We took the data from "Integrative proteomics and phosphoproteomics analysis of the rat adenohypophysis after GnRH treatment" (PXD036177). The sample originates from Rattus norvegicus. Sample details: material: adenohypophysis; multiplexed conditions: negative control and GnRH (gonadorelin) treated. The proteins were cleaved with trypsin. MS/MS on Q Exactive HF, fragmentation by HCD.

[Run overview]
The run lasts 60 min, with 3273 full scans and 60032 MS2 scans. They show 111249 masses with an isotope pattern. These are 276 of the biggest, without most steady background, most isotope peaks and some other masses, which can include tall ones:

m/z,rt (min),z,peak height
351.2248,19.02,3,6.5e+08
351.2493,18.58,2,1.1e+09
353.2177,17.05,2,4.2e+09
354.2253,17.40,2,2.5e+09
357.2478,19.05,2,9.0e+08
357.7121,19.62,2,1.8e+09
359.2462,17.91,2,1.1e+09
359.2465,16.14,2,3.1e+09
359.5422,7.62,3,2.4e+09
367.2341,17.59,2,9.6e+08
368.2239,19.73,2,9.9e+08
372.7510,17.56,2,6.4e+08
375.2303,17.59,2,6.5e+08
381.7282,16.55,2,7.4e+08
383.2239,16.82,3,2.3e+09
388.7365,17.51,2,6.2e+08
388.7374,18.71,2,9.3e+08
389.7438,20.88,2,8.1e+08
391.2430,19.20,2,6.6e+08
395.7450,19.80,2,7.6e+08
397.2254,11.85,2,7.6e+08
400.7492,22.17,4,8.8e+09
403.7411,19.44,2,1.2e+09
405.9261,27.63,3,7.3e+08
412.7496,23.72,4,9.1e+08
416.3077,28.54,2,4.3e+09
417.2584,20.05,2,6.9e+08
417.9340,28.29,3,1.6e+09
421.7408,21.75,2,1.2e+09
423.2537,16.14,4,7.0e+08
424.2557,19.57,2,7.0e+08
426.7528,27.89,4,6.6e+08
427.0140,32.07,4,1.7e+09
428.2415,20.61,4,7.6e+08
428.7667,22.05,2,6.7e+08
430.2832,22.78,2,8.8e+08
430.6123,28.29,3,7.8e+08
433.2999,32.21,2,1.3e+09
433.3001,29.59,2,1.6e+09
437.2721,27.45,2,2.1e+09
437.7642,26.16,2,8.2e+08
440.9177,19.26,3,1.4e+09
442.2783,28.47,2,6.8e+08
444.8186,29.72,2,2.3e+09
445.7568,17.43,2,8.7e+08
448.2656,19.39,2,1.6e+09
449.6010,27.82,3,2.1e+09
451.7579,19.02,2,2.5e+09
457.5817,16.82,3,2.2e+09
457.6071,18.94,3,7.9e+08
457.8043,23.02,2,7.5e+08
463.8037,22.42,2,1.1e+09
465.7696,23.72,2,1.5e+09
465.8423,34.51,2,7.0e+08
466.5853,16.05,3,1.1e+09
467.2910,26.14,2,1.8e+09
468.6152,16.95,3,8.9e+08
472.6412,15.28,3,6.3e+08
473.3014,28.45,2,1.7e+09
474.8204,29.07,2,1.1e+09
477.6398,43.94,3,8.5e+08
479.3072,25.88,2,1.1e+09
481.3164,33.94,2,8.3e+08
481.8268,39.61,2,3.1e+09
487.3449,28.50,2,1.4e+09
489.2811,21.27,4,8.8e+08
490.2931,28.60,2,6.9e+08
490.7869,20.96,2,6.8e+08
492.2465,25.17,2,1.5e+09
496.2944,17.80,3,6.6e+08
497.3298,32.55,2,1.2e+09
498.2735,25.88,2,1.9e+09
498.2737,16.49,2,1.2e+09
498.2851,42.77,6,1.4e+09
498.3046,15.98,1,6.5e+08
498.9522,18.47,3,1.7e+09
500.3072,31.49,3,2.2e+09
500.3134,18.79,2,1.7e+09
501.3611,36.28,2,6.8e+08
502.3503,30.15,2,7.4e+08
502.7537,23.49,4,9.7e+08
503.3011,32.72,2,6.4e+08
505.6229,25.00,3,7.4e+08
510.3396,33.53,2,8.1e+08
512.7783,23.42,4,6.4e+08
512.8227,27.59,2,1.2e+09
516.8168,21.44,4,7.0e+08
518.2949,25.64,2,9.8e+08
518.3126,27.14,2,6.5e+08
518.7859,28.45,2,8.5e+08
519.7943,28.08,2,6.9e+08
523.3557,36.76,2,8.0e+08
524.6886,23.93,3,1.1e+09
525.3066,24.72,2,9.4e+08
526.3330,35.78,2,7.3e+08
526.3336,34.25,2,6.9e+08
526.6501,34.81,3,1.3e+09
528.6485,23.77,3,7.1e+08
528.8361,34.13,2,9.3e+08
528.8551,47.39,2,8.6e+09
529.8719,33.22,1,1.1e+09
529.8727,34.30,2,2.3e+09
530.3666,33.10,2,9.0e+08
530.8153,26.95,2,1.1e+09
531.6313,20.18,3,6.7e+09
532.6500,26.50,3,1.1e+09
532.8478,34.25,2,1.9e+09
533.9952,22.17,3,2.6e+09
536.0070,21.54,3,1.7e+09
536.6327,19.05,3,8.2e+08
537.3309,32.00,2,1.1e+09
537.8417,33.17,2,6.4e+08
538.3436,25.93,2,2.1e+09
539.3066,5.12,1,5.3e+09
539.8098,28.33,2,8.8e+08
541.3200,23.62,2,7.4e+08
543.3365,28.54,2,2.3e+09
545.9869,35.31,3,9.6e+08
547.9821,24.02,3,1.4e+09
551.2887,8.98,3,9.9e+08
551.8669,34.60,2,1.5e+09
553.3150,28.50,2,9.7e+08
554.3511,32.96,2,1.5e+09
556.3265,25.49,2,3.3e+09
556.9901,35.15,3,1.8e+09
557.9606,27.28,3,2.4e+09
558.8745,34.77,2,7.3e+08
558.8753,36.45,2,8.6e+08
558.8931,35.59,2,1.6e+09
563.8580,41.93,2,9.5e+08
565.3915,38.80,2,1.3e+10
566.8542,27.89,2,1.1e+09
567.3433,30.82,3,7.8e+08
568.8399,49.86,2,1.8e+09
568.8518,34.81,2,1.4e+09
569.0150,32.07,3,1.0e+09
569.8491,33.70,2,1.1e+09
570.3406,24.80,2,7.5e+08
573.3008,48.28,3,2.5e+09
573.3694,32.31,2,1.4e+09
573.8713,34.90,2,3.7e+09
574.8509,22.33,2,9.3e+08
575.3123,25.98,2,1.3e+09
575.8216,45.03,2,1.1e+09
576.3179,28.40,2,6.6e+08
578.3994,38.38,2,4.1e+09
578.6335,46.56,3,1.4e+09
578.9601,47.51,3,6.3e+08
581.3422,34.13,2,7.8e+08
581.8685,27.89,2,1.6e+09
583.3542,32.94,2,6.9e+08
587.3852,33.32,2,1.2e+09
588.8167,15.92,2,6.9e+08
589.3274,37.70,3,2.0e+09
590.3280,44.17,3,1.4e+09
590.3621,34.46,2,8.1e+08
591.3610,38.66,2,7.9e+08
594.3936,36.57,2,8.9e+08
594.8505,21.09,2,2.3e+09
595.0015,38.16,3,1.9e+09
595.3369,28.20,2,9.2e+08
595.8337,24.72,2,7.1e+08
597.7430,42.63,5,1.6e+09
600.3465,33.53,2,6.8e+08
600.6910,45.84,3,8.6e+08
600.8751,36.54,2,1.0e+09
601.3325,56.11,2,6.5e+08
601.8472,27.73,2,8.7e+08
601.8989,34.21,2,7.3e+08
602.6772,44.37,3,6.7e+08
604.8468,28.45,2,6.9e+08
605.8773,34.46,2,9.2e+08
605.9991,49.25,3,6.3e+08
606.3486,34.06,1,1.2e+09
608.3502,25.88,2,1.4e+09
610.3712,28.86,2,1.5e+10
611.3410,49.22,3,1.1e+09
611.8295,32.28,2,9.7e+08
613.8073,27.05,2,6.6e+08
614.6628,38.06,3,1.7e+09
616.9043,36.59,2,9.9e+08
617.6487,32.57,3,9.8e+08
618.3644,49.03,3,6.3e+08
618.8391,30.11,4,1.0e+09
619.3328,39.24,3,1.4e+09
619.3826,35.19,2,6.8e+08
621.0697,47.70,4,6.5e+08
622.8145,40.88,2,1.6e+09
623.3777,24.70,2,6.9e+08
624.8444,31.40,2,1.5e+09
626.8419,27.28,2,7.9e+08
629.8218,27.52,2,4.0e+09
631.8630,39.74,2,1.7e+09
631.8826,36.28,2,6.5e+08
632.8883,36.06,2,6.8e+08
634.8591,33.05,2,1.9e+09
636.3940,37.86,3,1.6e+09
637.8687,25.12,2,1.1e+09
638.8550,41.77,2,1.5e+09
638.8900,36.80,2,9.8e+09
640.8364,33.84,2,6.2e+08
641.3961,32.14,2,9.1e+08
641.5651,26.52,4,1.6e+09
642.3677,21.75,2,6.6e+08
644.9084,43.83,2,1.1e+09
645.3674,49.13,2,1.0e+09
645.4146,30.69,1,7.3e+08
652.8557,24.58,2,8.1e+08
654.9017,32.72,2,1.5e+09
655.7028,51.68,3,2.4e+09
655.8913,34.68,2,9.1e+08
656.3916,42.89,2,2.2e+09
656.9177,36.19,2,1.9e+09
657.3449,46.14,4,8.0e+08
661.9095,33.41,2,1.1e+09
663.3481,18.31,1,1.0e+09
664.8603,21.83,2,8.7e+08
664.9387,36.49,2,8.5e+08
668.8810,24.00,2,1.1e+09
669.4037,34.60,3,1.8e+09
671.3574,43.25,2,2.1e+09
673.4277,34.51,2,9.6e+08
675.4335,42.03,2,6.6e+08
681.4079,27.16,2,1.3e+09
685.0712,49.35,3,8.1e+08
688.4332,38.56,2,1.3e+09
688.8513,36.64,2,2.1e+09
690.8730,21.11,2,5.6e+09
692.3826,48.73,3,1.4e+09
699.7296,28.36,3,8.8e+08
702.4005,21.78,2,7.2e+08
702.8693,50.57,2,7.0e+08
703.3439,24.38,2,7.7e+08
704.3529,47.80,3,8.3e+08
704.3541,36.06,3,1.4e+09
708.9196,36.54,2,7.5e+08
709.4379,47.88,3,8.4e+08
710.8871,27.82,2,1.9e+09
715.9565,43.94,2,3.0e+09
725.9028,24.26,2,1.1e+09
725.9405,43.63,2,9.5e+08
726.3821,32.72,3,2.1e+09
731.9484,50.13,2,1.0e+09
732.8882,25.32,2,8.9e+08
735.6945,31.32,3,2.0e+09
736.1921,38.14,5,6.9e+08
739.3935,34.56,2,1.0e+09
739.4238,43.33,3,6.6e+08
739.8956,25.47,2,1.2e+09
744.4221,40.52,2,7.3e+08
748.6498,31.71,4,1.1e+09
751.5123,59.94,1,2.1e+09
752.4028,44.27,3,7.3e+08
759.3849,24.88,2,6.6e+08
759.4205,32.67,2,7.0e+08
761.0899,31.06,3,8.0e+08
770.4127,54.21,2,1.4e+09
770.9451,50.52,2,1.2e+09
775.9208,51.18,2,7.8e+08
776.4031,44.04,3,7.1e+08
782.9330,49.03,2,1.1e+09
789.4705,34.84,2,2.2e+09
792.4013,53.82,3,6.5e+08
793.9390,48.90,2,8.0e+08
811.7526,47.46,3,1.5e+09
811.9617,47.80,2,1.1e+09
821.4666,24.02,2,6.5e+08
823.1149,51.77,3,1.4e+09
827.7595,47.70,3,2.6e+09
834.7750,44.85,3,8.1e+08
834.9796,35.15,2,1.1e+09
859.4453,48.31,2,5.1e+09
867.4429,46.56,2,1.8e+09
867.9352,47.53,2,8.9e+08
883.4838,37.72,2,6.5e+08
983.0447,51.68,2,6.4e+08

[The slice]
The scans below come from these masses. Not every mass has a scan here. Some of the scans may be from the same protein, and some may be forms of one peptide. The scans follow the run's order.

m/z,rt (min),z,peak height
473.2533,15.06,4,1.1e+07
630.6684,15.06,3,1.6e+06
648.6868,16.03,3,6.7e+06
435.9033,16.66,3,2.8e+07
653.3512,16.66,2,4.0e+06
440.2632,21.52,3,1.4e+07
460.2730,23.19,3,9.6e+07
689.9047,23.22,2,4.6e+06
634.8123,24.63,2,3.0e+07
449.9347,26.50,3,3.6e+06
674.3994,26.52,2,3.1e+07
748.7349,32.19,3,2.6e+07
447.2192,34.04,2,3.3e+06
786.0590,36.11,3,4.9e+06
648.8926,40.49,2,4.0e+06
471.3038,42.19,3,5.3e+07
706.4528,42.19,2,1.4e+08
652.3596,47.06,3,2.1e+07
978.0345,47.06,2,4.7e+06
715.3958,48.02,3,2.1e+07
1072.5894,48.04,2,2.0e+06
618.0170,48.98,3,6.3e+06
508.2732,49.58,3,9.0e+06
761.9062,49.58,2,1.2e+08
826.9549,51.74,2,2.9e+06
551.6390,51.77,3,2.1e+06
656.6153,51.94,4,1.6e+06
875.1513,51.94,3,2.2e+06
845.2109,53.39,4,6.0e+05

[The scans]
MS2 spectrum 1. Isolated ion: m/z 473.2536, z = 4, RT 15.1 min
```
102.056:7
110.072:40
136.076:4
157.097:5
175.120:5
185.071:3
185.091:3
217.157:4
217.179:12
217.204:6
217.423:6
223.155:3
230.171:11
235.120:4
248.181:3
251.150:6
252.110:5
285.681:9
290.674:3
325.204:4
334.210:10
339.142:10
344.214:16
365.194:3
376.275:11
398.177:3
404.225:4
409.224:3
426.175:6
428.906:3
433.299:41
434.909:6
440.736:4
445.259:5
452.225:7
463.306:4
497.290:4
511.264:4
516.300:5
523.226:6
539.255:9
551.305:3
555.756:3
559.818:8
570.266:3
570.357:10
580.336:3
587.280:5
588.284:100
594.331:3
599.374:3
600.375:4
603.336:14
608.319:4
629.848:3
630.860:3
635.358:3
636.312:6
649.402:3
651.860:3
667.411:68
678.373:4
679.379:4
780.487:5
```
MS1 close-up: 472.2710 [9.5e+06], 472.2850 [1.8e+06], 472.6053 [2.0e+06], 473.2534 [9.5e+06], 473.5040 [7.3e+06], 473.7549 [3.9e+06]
ID: [TMT6plex]-NEDPSSNHLPHGK[TMT6plex] (99%)
Peak assignments: y1 (376.275) | y2 (433.299) | y3 (570.357) | y3^2 (285.681) | y4 (667.411) | y4^2 (334.210) | y5 (780.487) | y7^2 (516.300) | y8^2 (559.818) | y9^2 (603.336) | y10^2 (651.860) | y10^3 (434.909) | b1 (344.214) | b3 (588.284) | b8^2 (555.756) | y4-18 (649.402) | y8-17^2 (551.305) | y9-18^2 (594.331) | b3-18 (570.266) | a2 (445.259) | int. PS-28 (157.097) | int. PS (185.091) | int. HL-28 (223.155) | int. PH (235.120) | int. HL (251.150) | int. NH (252.110) | int. SNH (339.142) | int. NHL (365.194) | int. SSNH (426.175) | int. SNHL (452.225) | int. PSSNH (523.226) | int. PSSNHL (636.312) | immonium E (102.056) | immonium H (110.072) | tag ion (230.171)

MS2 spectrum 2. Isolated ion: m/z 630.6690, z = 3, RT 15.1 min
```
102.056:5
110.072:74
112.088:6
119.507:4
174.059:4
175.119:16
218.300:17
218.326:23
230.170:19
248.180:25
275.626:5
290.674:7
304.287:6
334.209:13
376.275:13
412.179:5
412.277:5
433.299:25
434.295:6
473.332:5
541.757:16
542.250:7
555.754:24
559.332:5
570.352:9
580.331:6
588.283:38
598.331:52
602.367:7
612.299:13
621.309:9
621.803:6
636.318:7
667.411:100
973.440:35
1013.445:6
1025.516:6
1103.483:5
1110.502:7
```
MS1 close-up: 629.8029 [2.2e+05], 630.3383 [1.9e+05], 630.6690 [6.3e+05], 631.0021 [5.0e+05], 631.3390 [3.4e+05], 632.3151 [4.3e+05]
Same neutral mass as scan 1, in a different charge state and at about the same time. Shared peaks include that scan's b3, b8^2, y1, y2, y3, y4 and y4^2.
ID: [TMT6plex]-NEDPSSNHLPHGK[TMT6plex] (99%)
Peak assignments: y1 (376.275) | y2 (433.299) | y3 (570.352) | y4 (667.411) | y4^2 (334.209) | b3 (588.283) | b7 (973.440) | b8 (1110.502) | b8^2 (555.754) | b9^2 (612.299) | immonium E (102.056) | immonium H (110.072) | tag ion (230.170)

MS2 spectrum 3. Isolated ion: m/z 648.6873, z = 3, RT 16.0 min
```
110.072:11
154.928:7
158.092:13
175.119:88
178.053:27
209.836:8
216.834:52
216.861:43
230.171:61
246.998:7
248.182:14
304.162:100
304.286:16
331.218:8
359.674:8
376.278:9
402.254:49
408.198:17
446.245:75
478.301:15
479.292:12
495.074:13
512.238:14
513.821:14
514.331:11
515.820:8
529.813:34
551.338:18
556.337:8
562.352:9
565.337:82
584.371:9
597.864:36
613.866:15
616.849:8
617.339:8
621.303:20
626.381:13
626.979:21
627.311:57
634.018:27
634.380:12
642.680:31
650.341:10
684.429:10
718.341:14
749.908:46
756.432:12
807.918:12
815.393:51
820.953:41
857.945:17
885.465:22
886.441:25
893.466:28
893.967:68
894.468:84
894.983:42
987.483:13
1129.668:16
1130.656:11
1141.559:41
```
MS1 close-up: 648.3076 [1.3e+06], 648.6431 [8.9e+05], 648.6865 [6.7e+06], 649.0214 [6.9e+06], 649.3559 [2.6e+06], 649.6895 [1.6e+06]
ID: [TMT6plex]-TDK[TMT6plex]PGTAPPSTEER (99%)
Peak assignments: y1 (175.119) | y2 (304.162) | y6 (718.341) | y6^2 (359.674) | y7 (815.393) | y7^2 (408.198) | y8 (886.441) | y9 (987.483) | y11 (1141.559) | y12^2 (749.908) | b1 (331.218) | b2 (446.245) | b3^2 (402.254) | b5^2 (479.292) | b6^2 (529.813) | b7 (1129.668) | b7^2 (565.337) | b8^2 (613.866) | b11^2 (756.432) | b12^2 (820.953) | b13^2 (885.465) | y1-17 (158.092) | b7-18^2 (556.337) | p-18^3 (642.680) | int. PPSTE (512.238) | tag ion (230.171)

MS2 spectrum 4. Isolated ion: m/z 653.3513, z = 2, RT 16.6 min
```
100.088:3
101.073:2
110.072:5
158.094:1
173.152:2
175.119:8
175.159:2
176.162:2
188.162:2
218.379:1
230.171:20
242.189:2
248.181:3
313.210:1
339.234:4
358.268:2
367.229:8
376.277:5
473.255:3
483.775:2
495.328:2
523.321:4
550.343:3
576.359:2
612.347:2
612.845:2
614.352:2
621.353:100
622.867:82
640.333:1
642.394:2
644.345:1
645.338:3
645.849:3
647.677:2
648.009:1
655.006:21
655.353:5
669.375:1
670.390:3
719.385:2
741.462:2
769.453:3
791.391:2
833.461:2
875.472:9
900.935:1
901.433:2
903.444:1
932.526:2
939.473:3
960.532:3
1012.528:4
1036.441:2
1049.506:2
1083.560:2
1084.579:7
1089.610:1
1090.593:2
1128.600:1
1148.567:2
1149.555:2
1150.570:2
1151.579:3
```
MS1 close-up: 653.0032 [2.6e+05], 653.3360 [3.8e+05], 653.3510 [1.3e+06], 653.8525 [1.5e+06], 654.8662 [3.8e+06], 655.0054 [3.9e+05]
ID: [TMT6plex]-HGVFVGSAM[Oxidation]R (90%)
Peak assignments: y1 (175.119) | y9 (939.473) | b1 (367.229) | b3 (523.321) | b4 (670.390) | b5 (769.453) | y1-17 (158.094) | y7-64 (719.385) | y9-64 (875.472) | b8-18^2 (483.775) | a1 (339.234) | a3 (495.328) | a4 (642.394) | a5 (741.462) | p-64^2 (621.353) | p-18^2 (644.345) | immonium H (110.072) | tag ion (230.171)

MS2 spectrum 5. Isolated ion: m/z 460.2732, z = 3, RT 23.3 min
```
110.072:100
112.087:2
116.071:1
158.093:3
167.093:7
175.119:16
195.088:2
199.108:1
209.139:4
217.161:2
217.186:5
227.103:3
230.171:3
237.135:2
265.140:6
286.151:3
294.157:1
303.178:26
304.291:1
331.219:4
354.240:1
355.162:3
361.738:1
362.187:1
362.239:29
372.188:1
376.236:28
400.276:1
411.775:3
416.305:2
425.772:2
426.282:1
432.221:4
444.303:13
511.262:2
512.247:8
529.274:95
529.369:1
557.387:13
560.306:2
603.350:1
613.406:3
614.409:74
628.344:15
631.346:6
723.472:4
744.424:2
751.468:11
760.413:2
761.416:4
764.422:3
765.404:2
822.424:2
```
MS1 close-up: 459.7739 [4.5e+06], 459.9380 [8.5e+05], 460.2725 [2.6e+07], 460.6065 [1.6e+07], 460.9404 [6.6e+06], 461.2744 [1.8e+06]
ID: [TMT6plex]-TLIGHVPEQR (99%)
Peak assignments: y1 (175.119) | y2 (303.178) | y3 (432.221) | y4 (529.274) | y4^2 (265.140) | y5 (628.344) | y6 (765.404) | y7 (822.424) | b1 (331.219) | b2 (444.303) | b3 (557.387) | b4 (614.409) | b5 (751.468) | b5^2 (376.236) | b6^2 (425.772) | y1-17 (158.093) | y2-17 (286.151) | y4-18 (511.262) | y4-17 (512.247) | a2 (416.305) | a5 (723.472) | int. GH-28 (167.093) | int. GH (195.088) | int. PE-28 (199.108) | int. HV-28 (209.139) | int. PE (227.103) | int. HV (237.135) | int. GHV (294.157) | int. PEQ (355.162) | immonium H (110.072) | immonium R-17 (112.087) | tag ion (230.171)

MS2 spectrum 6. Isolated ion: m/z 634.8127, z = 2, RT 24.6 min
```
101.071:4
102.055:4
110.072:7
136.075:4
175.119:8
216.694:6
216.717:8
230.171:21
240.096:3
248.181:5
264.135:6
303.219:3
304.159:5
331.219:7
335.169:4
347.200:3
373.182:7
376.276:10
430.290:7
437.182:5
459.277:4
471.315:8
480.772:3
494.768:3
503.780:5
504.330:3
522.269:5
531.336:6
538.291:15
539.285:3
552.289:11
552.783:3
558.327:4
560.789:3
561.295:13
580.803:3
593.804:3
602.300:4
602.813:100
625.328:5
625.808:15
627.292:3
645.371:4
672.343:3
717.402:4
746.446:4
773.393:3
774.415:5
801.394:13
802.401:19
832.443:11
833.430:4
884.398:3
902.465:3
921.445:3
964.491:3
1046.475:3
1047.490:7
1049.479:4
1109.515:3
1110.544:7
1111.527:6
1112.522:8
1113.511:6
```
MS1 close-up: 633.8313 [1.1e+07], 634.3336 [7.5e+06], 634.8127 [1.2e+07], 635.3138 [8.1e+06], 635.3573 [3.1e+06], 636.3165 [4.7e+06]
ID: [TMT6plex]-TVTWDRDM[Oxidation] (99%)
Peak assignments: y3 (437.182) | b1 (331.219) | b2 (430.290) | b3 (531.336) | b5 (832.443) | b7^2 (552.289) | y1-64 (102.055) | y3-64 (373.182) | p-64^2 (602.813) | p-18^2 (625.808) | tag ion (230.171)

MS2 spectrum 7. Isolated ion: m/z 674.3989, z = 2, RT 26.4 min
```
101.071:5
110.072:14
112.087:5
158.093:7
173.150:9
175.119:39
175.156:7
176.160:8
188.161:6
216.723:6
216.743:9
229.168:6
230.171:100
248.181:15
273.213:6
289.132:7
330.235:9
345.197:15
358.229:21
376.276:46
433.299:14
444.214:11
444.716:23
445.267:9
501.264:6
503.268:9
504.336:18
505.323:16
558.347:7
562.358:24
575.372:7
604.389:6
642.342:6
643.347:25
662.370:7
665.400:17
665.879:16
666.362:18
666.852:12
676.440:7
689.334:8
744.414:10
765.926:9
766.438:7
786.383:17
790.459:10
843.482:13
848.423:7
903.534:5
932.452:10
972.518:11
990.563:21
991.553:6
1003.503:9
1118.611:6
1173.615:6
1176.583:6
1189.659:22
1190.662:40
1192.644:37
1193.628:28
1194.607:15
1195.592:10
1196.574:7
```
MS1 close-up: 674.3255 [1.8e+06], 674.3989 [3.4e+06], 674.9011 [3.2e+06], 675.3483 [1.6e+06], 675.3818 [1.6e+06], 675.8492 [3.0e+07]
ID: [TMT6plex]-QSLDAVEK[TMT6plex] (99%)
Peak assignments: y1 (376.276) | y2 (505.323) | y3 (604.389) | y5 (790.459) | y6 (903.534) | y7 (990.563) | b1 (358.229) | b2 (445.267) | b3 (558.347) | b5 (744.414) | b6 (843.482) | b7 (972.518) | a1 (330.235) | p-18^2 (665.400) | p-17^2 (665.879) | immonium Q (101.071) | tag ion (230.171)

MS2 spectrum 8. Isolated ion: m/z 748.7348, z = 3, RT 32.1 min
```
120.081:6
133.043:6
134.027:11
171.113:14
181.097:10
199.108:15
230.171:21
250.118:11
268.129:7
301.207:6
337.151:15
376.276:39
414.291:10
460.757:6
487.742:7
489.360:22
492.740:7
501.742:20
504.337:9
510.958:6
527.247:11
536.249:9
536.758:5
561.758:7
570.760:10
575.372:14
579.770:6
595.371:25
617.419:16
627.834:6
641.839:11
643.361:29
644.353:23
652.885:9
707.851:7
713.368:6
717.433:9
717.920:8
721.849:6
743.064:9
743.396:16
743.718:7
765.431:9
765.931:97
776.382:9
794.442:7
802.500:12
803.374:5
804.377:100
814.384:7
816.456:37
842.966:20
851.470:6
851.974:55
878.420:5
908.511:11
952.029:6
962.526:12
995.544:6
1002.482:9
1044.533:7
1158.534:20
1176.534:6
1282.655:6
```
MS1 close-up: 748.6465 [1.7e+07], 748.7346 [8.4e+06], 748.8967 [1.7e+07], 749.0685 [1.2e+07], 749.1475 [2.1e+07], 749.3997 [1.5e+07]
ID: [TMT6plex]-RLEYESFQC[Carbamidomethyl]GQQIK[TMT6plex] (90%)
Peak assignments: y1 (376.276) | y2 (489.360) | y3 (617.419) | y5 (802.500) | y6 (962.526) | b5^2 (460.757) | b8 (1282.655) | b8^2 (641.839) | b9^2 (721.849) | b11^2 (814.384) | b12^2 (878.420) | p-17^3 (743.064) | immonium F (120.081) | immonium C(cam) (133.043) | tag ion (230.171) | p-17^3 iso1 (743.396)

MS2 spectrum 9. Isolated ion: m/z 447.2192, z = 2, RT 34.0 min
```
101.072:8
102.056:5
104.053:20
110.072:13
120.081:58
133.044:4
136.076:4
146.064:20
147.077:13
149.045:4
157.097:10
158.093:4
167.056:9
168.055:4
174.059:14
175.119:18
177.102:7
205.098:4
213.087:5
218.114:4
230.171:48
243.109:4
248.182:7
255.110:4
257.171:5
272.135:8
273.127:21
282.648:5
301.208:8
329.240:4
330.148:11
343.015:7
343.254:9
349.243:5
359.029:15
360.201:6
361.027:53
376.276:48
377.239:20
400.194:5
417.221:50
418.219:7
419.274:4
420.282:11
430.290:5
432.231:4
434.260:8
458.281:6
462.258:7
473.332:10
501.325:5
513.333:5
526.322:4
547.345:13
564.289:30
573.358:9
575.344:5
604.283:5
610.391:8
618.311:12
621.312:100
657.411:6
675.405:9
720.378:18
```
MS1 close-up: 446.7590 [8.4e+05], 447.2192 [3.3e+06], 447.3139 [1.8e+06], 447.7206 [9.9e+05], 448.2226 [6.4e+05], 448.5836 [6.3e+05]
ID: [Acetyl]-MVGFGANR (99%)
Peak assignments: y1 (175.119) | y3 (360.201) | y4 (417.221) | y5 (564.289) | y5^2 (282.648) | y6 (621.312) | y7 (720.378) | b1 (174.059) | b2 (273.127) | b3 (330.148) | y1-17 (158.093) | y2-17 (272.135) | y4-17 (400.194) | y6-17 (604.283) | a1 (146.064) | int. VG (157.097) | int. GF-28 (177.102) | int. GF (205.098) | int. GAN (243.109) | immonium M (104.053) | immonium F (120.081)

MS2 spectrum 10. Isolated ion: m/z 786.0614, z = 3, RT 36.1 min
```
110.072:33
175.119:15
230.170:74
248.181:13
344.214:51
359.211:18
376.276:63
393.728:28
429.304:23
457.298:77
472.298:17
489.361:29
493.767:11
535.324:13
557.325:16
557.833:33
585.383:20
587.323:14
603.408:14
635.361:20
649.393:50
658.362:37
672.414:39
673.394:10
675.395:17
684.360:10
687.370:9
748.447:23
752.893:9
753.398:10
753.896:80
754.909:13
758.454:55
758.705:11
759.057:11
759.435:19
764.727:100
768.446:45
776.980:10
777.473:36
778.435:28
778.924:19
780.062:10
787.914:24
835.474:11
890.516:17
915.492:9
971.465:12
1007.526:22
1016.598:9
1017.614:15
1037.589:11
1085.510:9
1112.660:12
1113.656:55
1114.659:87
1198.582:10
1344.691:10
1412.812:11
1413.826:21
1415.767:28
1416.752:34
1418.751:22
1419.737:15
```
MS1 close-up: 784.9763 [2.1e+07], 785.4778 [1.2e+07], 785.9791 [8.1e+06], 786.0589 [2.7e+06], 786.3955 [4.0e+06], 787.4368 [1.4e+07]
ID: [TMT6plex]-EYLLSGDM[Oxidation]SEAEHC[Carbamidomethyl]LK[TMT6plex] (98%)
Peak assignments: y1 (376.276) | y2 (489.361) | y3 (649.393) | y4^2 (393.728) | y5 (915.492) | y6^2 (493.767) | b1 (359.211) | b3 (635.361) | b4 (748.447) | b5 (835.474) | b7 (1007.526) | p-64^3 (764.727) | p-18^3 (780.062) | immonium H (110.072) | tag ion (230.170)

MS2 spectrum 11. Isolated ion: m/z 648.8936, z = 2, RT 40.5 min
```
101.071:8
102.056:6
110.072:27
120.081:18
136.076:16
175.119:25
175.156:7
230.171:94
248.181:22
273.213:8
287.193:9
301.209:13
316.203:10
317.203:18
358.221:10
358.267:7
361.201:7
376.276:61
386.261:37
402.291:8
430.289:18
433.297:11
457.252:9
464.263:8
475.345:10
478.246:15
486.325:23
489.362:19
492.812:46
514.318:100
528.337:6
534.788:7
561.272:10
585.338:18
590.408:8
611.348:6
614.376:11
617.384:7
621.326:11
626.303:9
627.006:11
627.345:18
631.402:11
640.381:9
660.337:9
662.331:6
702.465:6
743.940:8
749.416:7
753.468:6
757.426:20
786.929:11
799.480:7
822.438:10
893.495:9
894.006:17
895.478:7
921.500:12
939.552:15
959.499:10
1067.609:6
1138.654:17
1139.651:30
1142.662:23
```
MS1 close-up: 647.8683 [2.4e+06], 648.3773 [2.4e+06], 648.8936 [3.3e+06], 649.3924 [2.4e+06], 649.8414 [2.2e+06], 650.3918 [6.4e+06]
ID: [TMT6plex]-AYMNLVK[TMT6plex] (90%)
Peak assignments: y1 (376.276) | y2 (475.345) | y4 (702.465) | b1 (301.209) | b2 (464.263) | b5 (822.438) | b6 (921.500) | y1-18 (358.267) | a1 (273.213) | p-17^2 (640.381) | immonium Y (136.076) | tag ion (230.171)

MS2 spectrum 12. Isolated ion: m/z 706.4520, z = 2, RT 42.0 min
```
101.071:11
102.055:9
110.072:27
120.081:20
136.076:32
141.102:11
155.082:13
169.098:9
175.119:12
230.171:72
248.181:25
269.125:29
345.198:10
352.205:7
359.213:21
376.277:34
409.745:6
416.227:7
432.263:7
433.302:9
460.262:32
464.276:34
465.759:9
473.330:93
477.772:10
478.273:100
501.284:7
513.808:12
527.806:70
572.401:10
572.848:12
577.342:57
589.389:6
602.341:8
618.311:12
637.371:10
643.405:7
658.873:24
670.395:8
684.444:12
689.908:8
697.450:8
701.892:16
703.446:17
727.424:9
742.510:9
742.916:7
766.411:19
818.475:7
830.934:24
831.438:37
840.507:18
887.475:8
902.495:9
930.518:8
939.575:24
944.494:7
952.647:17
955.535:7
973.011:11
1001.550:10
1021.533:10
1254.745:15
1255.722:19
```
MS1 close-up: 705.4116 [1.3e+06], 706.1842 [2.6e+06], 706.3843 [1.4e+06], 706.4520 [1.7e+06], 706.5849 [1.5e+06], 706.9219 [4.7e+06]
ID: [TMT6plex]-ETPIGLVPK[TMT6plex] (99%)
Peak assignments: y1 (376.277) | y2 (473.330) | y3 (572.401) | y5 (742.510) | y7 (952.647) | b1 (359.213) | b2 (460.262) | b4 (670.395) | b5 (727.424) | b6 (840.507) | b7 (939.575) | a2 (432.263) | p-18^2 (697.450) | immonium E (102.055) | tag ion (230.171)

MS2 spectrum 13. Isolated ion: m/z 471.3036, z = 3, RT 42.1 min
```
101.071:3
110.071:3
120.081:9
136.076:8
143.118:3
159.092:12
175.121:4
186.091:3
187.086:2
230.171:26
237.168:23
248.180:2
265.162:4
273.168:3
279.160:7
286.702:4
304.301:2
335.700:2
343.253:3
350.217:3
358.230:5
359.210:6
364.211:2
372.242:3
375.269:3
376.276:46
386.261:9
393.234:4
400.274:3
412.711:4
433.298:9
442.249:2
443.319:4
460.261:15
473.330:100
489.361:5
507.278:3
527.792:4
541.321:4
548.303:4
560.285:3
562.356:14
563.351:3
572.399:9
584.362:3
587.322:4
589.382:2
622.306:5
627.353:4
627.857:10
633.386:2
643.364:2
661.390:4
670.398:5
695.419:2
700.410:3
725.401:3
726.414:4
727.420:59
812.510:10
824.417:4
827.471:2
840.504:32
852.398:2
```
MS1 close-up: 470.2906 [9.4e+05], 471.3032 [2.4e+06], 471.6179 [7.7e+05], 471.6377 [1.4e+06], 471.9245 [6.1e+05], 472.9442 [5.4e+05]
Same neutral mass as scan 12, at another charge and at about the same time. The peaks in common include that scan's b1, b2, b4, b5, b6, y1, y2 and y3.
ID: [TMT6plex]-ETPIGLVPK[TMT6plex] (99%)
Peak assignments: y1 (376.276) | y2 (473.330) | y2^2 (237.168) | y3 (572.399) | y3^2 (286.702) | b1 (359.210) | b2 (460.261) | b4 (670.398) | b5 (727.420) | b6 (840.504) | b2-18 (442.249) | a6 (812.510) | tag ion (230.171)

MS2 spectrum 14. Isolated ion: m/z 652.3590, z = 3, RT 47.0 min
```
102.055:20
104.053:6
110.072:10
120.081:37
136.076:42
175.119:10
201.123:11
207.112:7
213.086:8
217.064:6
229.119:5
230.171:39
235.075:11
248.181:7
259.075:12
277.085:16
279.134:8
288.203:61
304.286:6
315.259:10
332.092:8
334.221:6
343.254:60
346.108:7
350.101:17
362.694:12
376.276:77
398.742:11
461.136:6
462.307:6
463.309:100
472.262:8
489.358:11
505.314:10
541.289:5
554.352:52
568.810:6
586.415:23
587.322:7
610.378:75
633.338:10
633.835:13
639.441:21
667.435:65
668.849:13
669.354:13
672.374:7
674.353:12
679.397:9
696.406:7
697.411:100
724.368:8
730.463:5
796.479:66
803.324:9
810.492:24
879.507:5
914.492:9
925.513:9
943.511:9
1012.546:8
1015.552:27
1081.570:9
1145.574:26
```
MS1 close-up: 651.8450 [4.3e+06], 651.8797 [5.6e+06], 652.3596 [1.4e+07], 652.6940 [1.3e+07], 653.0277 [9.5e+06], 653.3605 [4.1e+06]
ID: [TMT6plex]-IPNIEM[Oxidation]SDLSFSK[TMT6plex] (99%)
Peak assignments: y1 (376.276) | y2 (463.309) | y3 (610.378) | y4 (697.411) | y5 (810.492) | y6 (925.513) | y7 (1012.546) | b1 (343.254) | b3 (554.352) | b4 (667.435) | b5 (796.479) | b6 (943.511) | b8 (1145.574) | y4-18 (679.397) | b8-64 (1081.570) | a1 (315.259) | a4 (639.441) | int. LS (201.123) | int. M[Oxidation]S-18 (217.064) | int. DL (229.119) | int. M[Oxidation]S (235.075) | int. EM[Oxidation]-18 (259.075) | int. EM[Oxidation] (277.085) | int. M[Oxidation]SD-18 (332.092) | int. M[Oxidation]SD (350.101) | immonium E (102.055) | immonium M (104.053) | immonium F (120.081) | tag ion (230.171)

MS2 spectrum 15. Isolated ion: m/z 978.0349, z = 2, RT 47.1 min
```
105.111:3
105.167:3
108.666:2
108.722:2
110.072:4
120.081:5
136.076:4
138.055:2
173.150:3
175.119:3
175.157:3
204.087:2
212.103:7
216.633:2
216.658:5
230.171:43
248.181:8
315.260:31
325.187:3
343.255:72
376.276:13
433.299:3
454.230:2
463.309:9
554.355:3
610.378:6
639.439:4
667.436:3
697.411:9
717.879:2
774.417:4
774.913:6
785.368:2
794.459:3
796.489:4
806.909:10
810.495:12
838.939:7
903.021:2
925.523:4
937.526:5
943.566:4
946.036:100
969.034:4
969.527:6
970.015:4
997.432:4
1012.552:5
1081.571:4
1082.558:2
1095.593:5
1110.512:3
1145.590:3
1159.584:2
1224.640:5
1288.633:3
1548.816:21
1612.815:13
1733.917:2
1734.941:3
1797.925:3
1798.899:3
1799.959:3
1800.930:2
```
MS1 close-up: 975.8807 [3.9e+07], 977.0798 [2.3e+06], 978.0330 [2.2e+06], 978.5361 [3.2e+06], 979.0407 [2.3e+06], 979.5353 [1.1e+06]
The same neutral mass as scan 14, in a different charge state and at about the same time. The peaks in common include scan 14's b4, y1, y2, y3, y4, y5, y6 and y7.
ID: [TMT6plex]-IPNIEM[Oxidation]SDLSFSK[TMT6plex] (99%)
Peak assignments: y1 (376.276) | y2 (463.309) | y3 (610.378) | y4 (697.411) | y5 (810.495) | y6 (925.523) | y7 (1012.552) | y8 (1159.584) | y9 (1288.633) | y12 (1612.815) | y12^2 (806.909) | b1 (343.255) | b3 (554.355) | b4 (667.436) | y8-64 (1095.593) | y9-64 (1224.640) | y12-64 (1548.816) | y12-64^2 (774.913) | b8-64 (1081.571) | a1 (315.260) | a4 (639.439) | p-64^2 (946.036) | p-18^2 (969.034) | p-17^2 (969.527) | int. PN (212.103) | int. PNI (325.187) | int. PNIE (454.230) | immonium F (120.081) | tag ion (230.171)

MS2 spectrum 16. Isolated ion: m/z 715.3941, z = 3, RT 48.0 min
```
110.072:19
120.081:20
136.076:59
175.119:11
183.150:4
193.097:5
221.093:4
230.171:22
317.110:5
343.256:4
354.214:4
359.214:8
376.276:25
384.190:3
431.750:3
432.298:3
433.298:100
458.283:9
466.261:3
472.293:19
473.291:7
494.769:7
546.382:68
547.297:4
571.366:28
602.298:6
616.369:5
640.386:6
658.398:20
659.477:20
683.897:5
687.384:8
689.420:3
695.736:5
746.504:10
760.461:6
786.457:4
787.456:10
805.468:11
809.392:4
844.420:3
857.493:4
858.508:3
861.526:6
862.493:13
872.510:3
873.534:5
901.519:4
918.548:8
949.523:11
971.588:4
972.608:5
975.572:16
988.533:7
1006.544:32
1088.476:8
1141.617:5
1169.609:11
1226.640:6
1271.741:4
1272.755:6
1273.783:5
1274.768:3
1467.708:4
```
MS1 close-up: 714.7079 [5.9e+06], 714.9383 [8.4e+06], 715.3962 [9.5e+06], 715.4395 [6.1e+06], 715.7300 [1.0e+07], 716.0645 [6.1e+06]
ID: [TMT6plex]-EIVSFGSGYGGN[Deamidated]SLLGK[TMT6plex] (98%)
Peak assignments: y1 (376.276) | y2 (433.298) | y3 (546.382) | y5 (746.504) | y6 (861.526) | y7 (918.548) | y8 (975.572) | b1 (359.214) | b2 (472.293) | b3 (571.366) | b4 (658.398) | b5 (805.468) | b6 (862.493) | b7 (949.523) | b8 (1006.544) | b9 (1169.609) | b10 (1226.640) | y7-17 (901.519) | b4-18 (640.386) | b5-18 (787.456) | b8-18 (988.533) | b13-18 (1467.708) | a9 (1141.617) | int. GY-28 (193.097) | int. GY (221.093) | int. GGN[Deamidated]S (317.110) | immonium F (120.081) | immonium Y (136.076) | tag ion (230.171)

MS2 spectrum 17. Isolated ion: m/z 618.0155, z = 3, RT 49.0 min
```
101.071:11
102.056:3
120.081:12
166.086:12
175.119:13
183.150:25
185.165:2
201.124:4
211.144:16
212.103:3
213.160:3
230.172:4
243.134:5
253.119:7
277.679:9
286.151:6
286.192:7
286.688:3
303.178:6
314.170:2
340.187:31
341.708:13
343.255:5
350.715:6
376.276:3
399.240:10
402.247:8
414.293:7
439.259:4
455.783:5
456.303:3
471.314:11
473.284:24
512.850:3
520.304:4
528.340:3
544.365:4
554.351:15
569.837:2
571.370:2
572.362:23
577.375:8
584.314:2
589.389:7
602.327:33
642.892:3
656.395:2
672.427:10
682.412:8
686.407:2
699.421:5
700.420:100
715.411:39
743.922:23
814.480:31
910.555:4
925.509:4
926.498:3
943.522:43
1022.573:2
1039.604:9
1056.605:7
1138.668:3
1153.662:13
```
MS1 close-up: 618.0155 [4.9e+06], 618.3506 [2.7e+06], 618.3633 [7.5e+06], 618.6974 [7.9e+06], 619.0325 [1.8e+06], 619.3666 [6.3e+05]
ID: [TMT6plex]-K[TMT6plex]IPNIEMSDLSF (90%)
Peak assignments: y1 (166.086) | y2 (253.119) | b5^2 (512.850) | b6^2 (577.375) | b7^2 (642.892) | b8^2 (686.407) | b9^2 (743.922) | immonium E (102.056) | immonium F (120.081) | tag ion (230.172)

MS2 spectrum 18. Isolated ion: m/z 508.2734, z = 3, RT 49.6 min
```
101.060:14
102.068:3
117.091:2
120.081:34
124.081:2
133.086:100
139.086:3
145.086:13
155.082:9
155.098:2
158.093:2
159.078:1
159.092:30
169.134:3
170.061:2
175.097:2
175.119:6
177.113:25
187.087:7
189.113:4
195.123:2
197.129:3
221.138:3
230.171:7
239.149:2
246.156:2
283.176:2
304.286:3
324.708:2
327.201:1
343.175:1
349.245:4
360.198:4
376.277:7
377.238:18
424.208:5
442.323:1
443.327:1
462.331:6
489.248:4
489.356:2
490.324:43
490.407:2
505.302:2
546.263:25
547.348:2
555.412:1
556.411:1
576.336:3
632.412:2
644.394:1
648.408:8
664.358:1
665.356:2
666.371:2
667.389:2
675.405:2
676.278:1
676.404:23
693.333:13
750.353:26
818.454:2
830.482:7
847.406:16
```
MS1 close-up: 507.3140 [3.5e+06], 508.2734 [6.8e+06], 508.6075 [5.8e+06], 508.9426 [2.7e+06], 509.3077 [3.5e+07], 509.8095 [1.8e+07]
ID: [TMT6plex]-FLWPGFGENAR (99%)
Peak assignments: y1 (175.119) | y2 (246.156) | y3 (360.198) | y5 (546.263) | y6 (693.333) | y7 (750.353) | y8 (847.406) | y8^2 (424.208) | b1 (377.238) | b2 (490.324) | b3 (676.404) | b5 (830.482) | y1-17 (158.093) | y3-17 (343.175) | a1 (349.245) | a2 (462.331) | a3 (648.408) | int. PG (155.082) | immonium F (120.081) | immonium W (159.092) | tag ion (230.171)

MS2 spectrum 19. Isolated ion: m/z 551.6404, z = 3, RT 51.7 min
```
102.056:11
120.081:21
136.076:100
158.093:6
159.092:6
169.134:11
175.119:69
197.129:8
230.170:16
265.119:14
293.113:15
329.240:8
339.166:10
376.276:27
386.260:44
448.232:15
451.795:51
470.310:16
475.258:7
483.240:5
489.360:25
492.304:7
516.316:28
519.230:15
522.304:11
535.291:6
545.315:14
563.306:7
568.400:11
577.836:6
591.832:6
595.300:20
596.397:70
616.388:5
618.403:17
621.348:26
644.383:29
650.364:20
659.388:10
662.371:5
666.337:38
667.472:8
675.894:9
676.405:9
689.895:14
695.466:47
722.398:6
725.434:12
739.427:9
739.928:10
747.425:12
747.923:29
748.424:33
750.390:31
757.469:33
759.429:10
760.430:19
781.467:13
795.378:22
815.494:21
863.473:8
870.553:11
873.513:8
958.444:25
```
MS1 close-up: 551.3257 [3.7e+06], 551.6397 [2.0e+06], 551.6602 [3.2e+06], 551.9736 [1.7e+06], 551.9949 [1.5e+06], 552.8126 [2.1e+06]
ID: [TMT6plex]-GVPLVYEAFSWR (99%)
Peak assignments: y1 (175.119) | y3 (448.232) | y4 (595.300) | y5 (666.337) | y6 (795.378) | y7 (958.444) | b2 (386.260) | b4 (596.397) | b5 (695.466) | y1-17 (158.093) | a4 (568.400) | a5 (667.472) | immonium E (102.056) | immonium F (120.081) | immonium Y (136.076) | immonium W (159.092) | tag ion (230.170)

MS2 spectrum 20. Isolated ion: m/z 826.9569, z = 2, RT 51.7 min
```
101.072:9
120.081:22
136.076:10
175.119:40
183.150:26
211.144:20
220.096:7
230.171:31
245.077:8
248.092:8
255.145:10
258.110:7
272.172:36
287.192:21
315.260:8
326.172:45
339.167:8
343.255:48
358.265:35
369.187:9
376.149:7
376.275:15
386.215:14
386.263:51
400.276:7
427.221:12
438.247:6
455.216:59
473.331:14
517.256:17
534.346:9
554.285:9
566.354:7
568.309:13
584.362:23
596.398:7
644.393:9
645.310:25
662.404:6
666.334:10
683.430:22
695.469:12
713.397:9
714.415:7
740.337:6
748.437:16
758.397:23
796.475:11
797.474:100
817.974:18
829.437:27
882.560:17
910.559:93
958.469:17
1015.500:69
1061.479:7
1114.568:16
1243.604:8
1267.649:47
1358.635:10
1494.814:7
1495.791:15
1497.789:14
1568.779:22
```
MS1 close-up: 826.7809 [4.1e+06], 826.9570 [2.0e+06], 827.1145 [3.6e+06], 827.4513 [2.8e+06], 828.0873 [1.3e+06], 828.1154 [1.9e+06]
Same neutral mass as scan 19, at another charge and at about the same time. Shared peaks include scan 19's b2, b4, b5, y1 and y5.
ID: [TMT6plex]-GVPLVYEAFSWR (99%)
Peak assignments: y1 (175.119) | y5 (666.334) | y10 (1267.649) | b1 (287.192) | b2 (386.263) | b4 (596.398) | b5 (695.469) | a2 (358.265) | immonium F (120.081) | immonium Y (136.076) | tag ion (230.171)
Probable co-eluting peptide: [TMT6plex]-IPGSVNIPLDEVGEALQMNPR (3+, m/z 826.78): y2 (272.172) | y3 (386.215) | y4 (517.256) | b4 (584.362) | y5 (645.310) | b5 (683.430) | y6 (758.397) | b6 (797.474) | y7 (829.437) | b7 (910.559) | y9 (1015.500) | y10 (1114.568) | y11 (1243.604) | y12 (1358.635) | y14 (1568.779)

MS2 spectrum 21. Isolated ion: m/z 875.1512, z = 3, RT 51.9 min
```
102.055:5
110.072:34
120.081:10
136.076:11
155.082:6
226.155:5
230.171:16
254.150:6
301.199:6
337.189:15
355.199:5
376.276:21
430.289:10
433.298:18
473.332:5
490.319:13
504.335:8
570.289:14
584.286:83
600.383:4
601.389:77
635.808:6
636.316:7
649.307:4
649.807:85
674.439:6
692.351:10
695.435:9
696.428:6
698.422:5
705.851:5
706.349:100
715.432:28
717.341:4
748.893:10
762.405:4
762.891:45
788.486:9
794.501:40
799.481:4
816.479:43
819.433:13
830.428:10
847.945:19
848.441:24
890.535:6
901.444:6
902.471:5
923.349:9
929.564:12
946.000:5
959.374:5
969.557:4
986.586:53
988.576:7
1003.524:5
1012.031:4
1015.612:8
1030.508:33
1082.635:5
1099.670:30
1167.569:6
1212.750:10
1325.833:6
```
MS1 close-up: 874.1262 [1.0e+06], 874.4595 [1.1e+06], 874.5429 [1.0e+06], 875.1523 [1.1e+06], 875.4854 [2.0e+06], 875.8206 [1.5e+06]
ID: [TMT6plex]-DEGWLAEHMLILGITNPAGK[TMT6plex] (99%)
Peak assignments: y1 (376.276) | y2 (433.298) | y3 (504.335) | y4 (601.389) | y4^2 (301.199) | y5 (715.432) | y6 (816.479) | y7 (929.564) | y8 (986.586) | y9 (1099.670) | y10 (1212.750) | y11 (1325.833) | b4 (717.341) | b5 (830.428) | b7 (1030.508) | b8 (1167.569) | b8^2 (584.286) | b9^2 (649.807) | b10^2 (706.349) | b11^2 (762.891) | b12^2 (819.433) | b13^2 (847.945) | b16^2 (1012.031) | y8-17 (969.557) | y9-17 (1082.635) | b15-18^2 (946.000) | b16-17^2 (1003.524) | immonium E (102.055) | immonium H (110.072) | tag ion (230.171) | b13^2 iso1 (848.441)

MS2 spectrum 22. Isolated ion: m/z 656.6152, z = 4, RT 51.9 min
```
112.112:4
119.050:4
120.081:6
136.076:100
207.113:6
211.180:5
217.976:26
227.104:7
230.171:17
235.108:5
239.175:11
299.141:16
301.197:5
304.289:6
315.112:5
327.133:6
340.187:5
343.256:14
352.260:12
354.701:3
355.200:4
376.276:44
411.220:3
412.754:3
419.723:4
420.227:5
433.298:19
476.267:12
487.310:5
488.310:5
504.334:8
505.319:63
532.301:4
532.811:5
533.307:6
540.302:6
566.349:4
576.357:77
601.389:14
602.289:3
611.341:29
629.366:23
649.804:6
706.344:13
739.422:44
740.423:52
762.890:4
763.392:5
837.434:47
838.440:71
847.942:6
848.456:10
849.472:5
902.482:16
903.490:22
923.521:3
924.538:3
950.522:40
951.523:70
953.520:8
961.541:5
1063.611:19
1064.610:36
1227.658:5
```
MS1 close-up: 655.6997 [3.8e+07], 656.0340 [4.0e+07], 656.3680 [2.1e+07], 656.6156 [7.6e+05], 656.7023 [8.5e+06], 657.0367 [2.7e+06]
The same neutral mass as scan 21, in a different charge state and at about the same time. Recurring here: that scan's b10^2, b11^2, b13^2, y1, y2, y3, y4 and y4^2.
ID: [TMT6plex]-DEGWLAEHMLILGITNPAGK[TMT6plex] (90%)
Peak assignments: y1 (376.276) | y2 (433.298) | y3 (504.334) | y4 (601.389) | y4^2 (301.197) | b9^2 (649.804) | b10^2 (706.344) | b11^2 (762.890) | b13^2 (847.942) | y3-17 (487.310) | tag ion (230.171) | b11^2 iso1 (763.392)

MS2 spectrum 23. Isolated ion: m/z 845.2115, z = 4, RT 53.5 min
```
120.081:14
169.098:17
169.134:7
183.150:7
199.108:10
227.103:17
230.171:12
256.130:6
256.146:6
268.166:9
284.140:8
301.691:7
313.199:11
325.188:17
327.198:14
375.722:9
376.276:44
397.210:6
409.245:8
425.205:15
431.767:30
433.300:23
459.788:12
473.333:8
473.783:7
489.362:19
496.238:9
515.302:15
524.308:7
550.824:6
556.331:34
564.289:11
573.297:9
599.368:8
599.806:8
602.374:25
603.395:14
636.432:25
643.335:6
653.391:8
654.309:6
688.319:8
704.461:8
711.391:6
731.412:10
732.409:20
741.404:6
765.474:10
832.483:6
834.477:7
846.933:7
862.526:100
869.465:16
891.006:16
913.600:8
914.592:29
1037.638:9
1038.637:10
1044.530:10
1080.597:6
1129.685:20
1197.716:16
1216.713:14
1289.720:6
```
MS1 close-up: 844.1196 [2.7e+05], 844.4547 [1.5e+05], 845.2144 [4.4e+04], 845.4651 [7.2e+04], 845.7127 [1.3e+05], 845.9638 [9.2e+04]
ID: [TMT6plex]-AYYLEPLPLPPEDEEPPAPALLEPEK[TMT6plex] as its M+2 isotope (60%); alternatively none of these (40%)
Peak assignments: y1 (376.276) | y3 (602.374) | y3^2 (301.691) | y4 (731.412) | b5 (869.465) | b9 (1289.720) | tag ion (230.171) | y4 iso1 (732.409)

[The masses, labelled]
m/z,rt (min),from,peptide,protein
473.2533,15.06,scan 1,[TMT6plex]-NEDPSSNHLPHGK[TMT6plex],Golm2
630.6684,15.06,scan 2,[TMT6plex]-NEDPSSNHLPHGK[TMT6plex],Golm2
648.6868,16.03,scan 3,[TMT6plex]-TDK[TMT6plex]PGTAPPSTEER,Med12
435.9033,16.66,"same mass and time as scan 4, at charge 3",[TMT6plex]-HGVFVGSAM[Oxidation]R,Pck2
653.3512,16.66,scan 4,[TMT6plex]-HGVFVGSAM[Oxidation]R,Pck2
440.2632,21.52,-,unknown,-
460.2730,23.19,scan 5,[TMT6plex]-TLIGHVPEQR,Pck2
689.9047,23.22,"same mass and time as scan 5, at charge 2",[TMT6plex]-TLIGHVPEQR,Pck2
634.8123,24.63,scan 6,[TMT6plex]-TVTWDRDM[Oxidation],B2m
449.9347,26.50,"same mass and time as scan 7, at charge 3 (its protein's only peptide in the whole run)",[TMT6plex]-QSLDAVEK[TMT6plex],Cpt1a (rests on one peptide)
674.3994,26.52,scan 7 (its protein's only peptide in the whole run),[TMT6plex]-QSLDAVEK[TMT6plex],Cpt1a (rests on one peptide)
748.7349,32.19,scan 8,[TMT6plex]-RLEYESFQC[Carbamidomethyl]GQQIK[TMT6plex],Golm2
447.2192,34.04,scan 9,[Acetyl]-MVGFGANR,Golm2
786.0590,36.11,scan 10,[TMT6plex]-EYLLSGDM[Oxidation]SEAEHC[Carbamidomethyl]LK[TMT6plex],Pdcd4
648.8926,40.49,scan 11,[TMT6plex]-AYMNLVK[TMT6plex],Med12
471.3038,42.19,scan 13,[TMT6plex]-ETPIGLVPK[TMT6plex],Pck2
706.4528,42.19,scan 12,[TMT6plex]-ETPIGLVPK[TMT6plex],Pck2
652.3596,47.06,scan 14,[TMT6plex]-IPNIEM[Oxidation]SDLSFSK[TMT6plex],B2m
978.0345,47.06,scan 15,[TMT6plex]-IPNIEM[Oxidation]SDLSFSK[TMT6plex],B2m
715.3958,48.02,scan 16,[TMT6plex]-EIVSFGSGYGGN[Deamidated]SLLGK[TMT6plex],Pck2
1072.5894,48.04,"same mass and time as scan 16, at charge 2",[TMT6plex]-EIVSFGSGYGGN[Deamidated]SLLGK[TMT6plex],Pck2
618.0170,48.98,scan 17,[TMT6plex]-K[TMT6plex]IPNIEMSDLSF,B2m
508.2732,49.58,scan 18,[TMT6plex]-FLWPGFGENAR,Pck2
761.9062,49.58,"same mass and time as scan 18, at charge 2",[TMT6plex]-FLWPGFGENAR,Pck2
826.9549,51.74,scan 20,[TMT6plex]-GVPLVYEAFSWR,Pck2
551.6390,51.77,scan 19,[TMT6plex]-GVPLVYEAFSWR,Pck2
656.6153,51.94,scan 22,[TMT6plex]-DEGWLAEHMLILGITNPAGK[TMT6plex],Pck2
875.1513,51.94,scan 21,[TMT6plex]-DEGWLAEHMLILGITNPAGK[TMT6plex],Pck2
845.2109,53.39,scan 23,[TMT6plex]-AYYLEPLPLPPEDEEPPAPALLEPEK[TMT6plex] as its M+2 isotope (uncertain),"Med12, if the peptide is right"

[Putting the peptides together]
- Scans 1, 2, 8 and 9: 3 peptides of Protein GOLM2 (Golm2, D3ZW58). These scans cover residues 1-8, 157-170 and 227-239 of its 435 residues.
- Scans 3 and 11: 2 peptides of Mediator complex subunit 12 (Med12, A0A096MKF8). These scans cover residues 1613-1619 and 1771-1784 of its 2190 residues. Scan 23 may belong here too.
- Scans 4, 5, 12, 13, 16, 18, 19, 20, 21 and 22: 7 peptides of Phosphoenolpyruvate carboxykinase [GTP], mitochondrial (Pck2, F1LQJ7). These scans cover residues 262-288, 302-321, 485-506, 570-580 and 597-605 of its 667 residues.
- Scans 6, 14, 15 and 17: 3 peptides of Beta-2-microglobulin (B2m, P07151). These scans cover residues 65-78 and 112-119 of its 119 residues.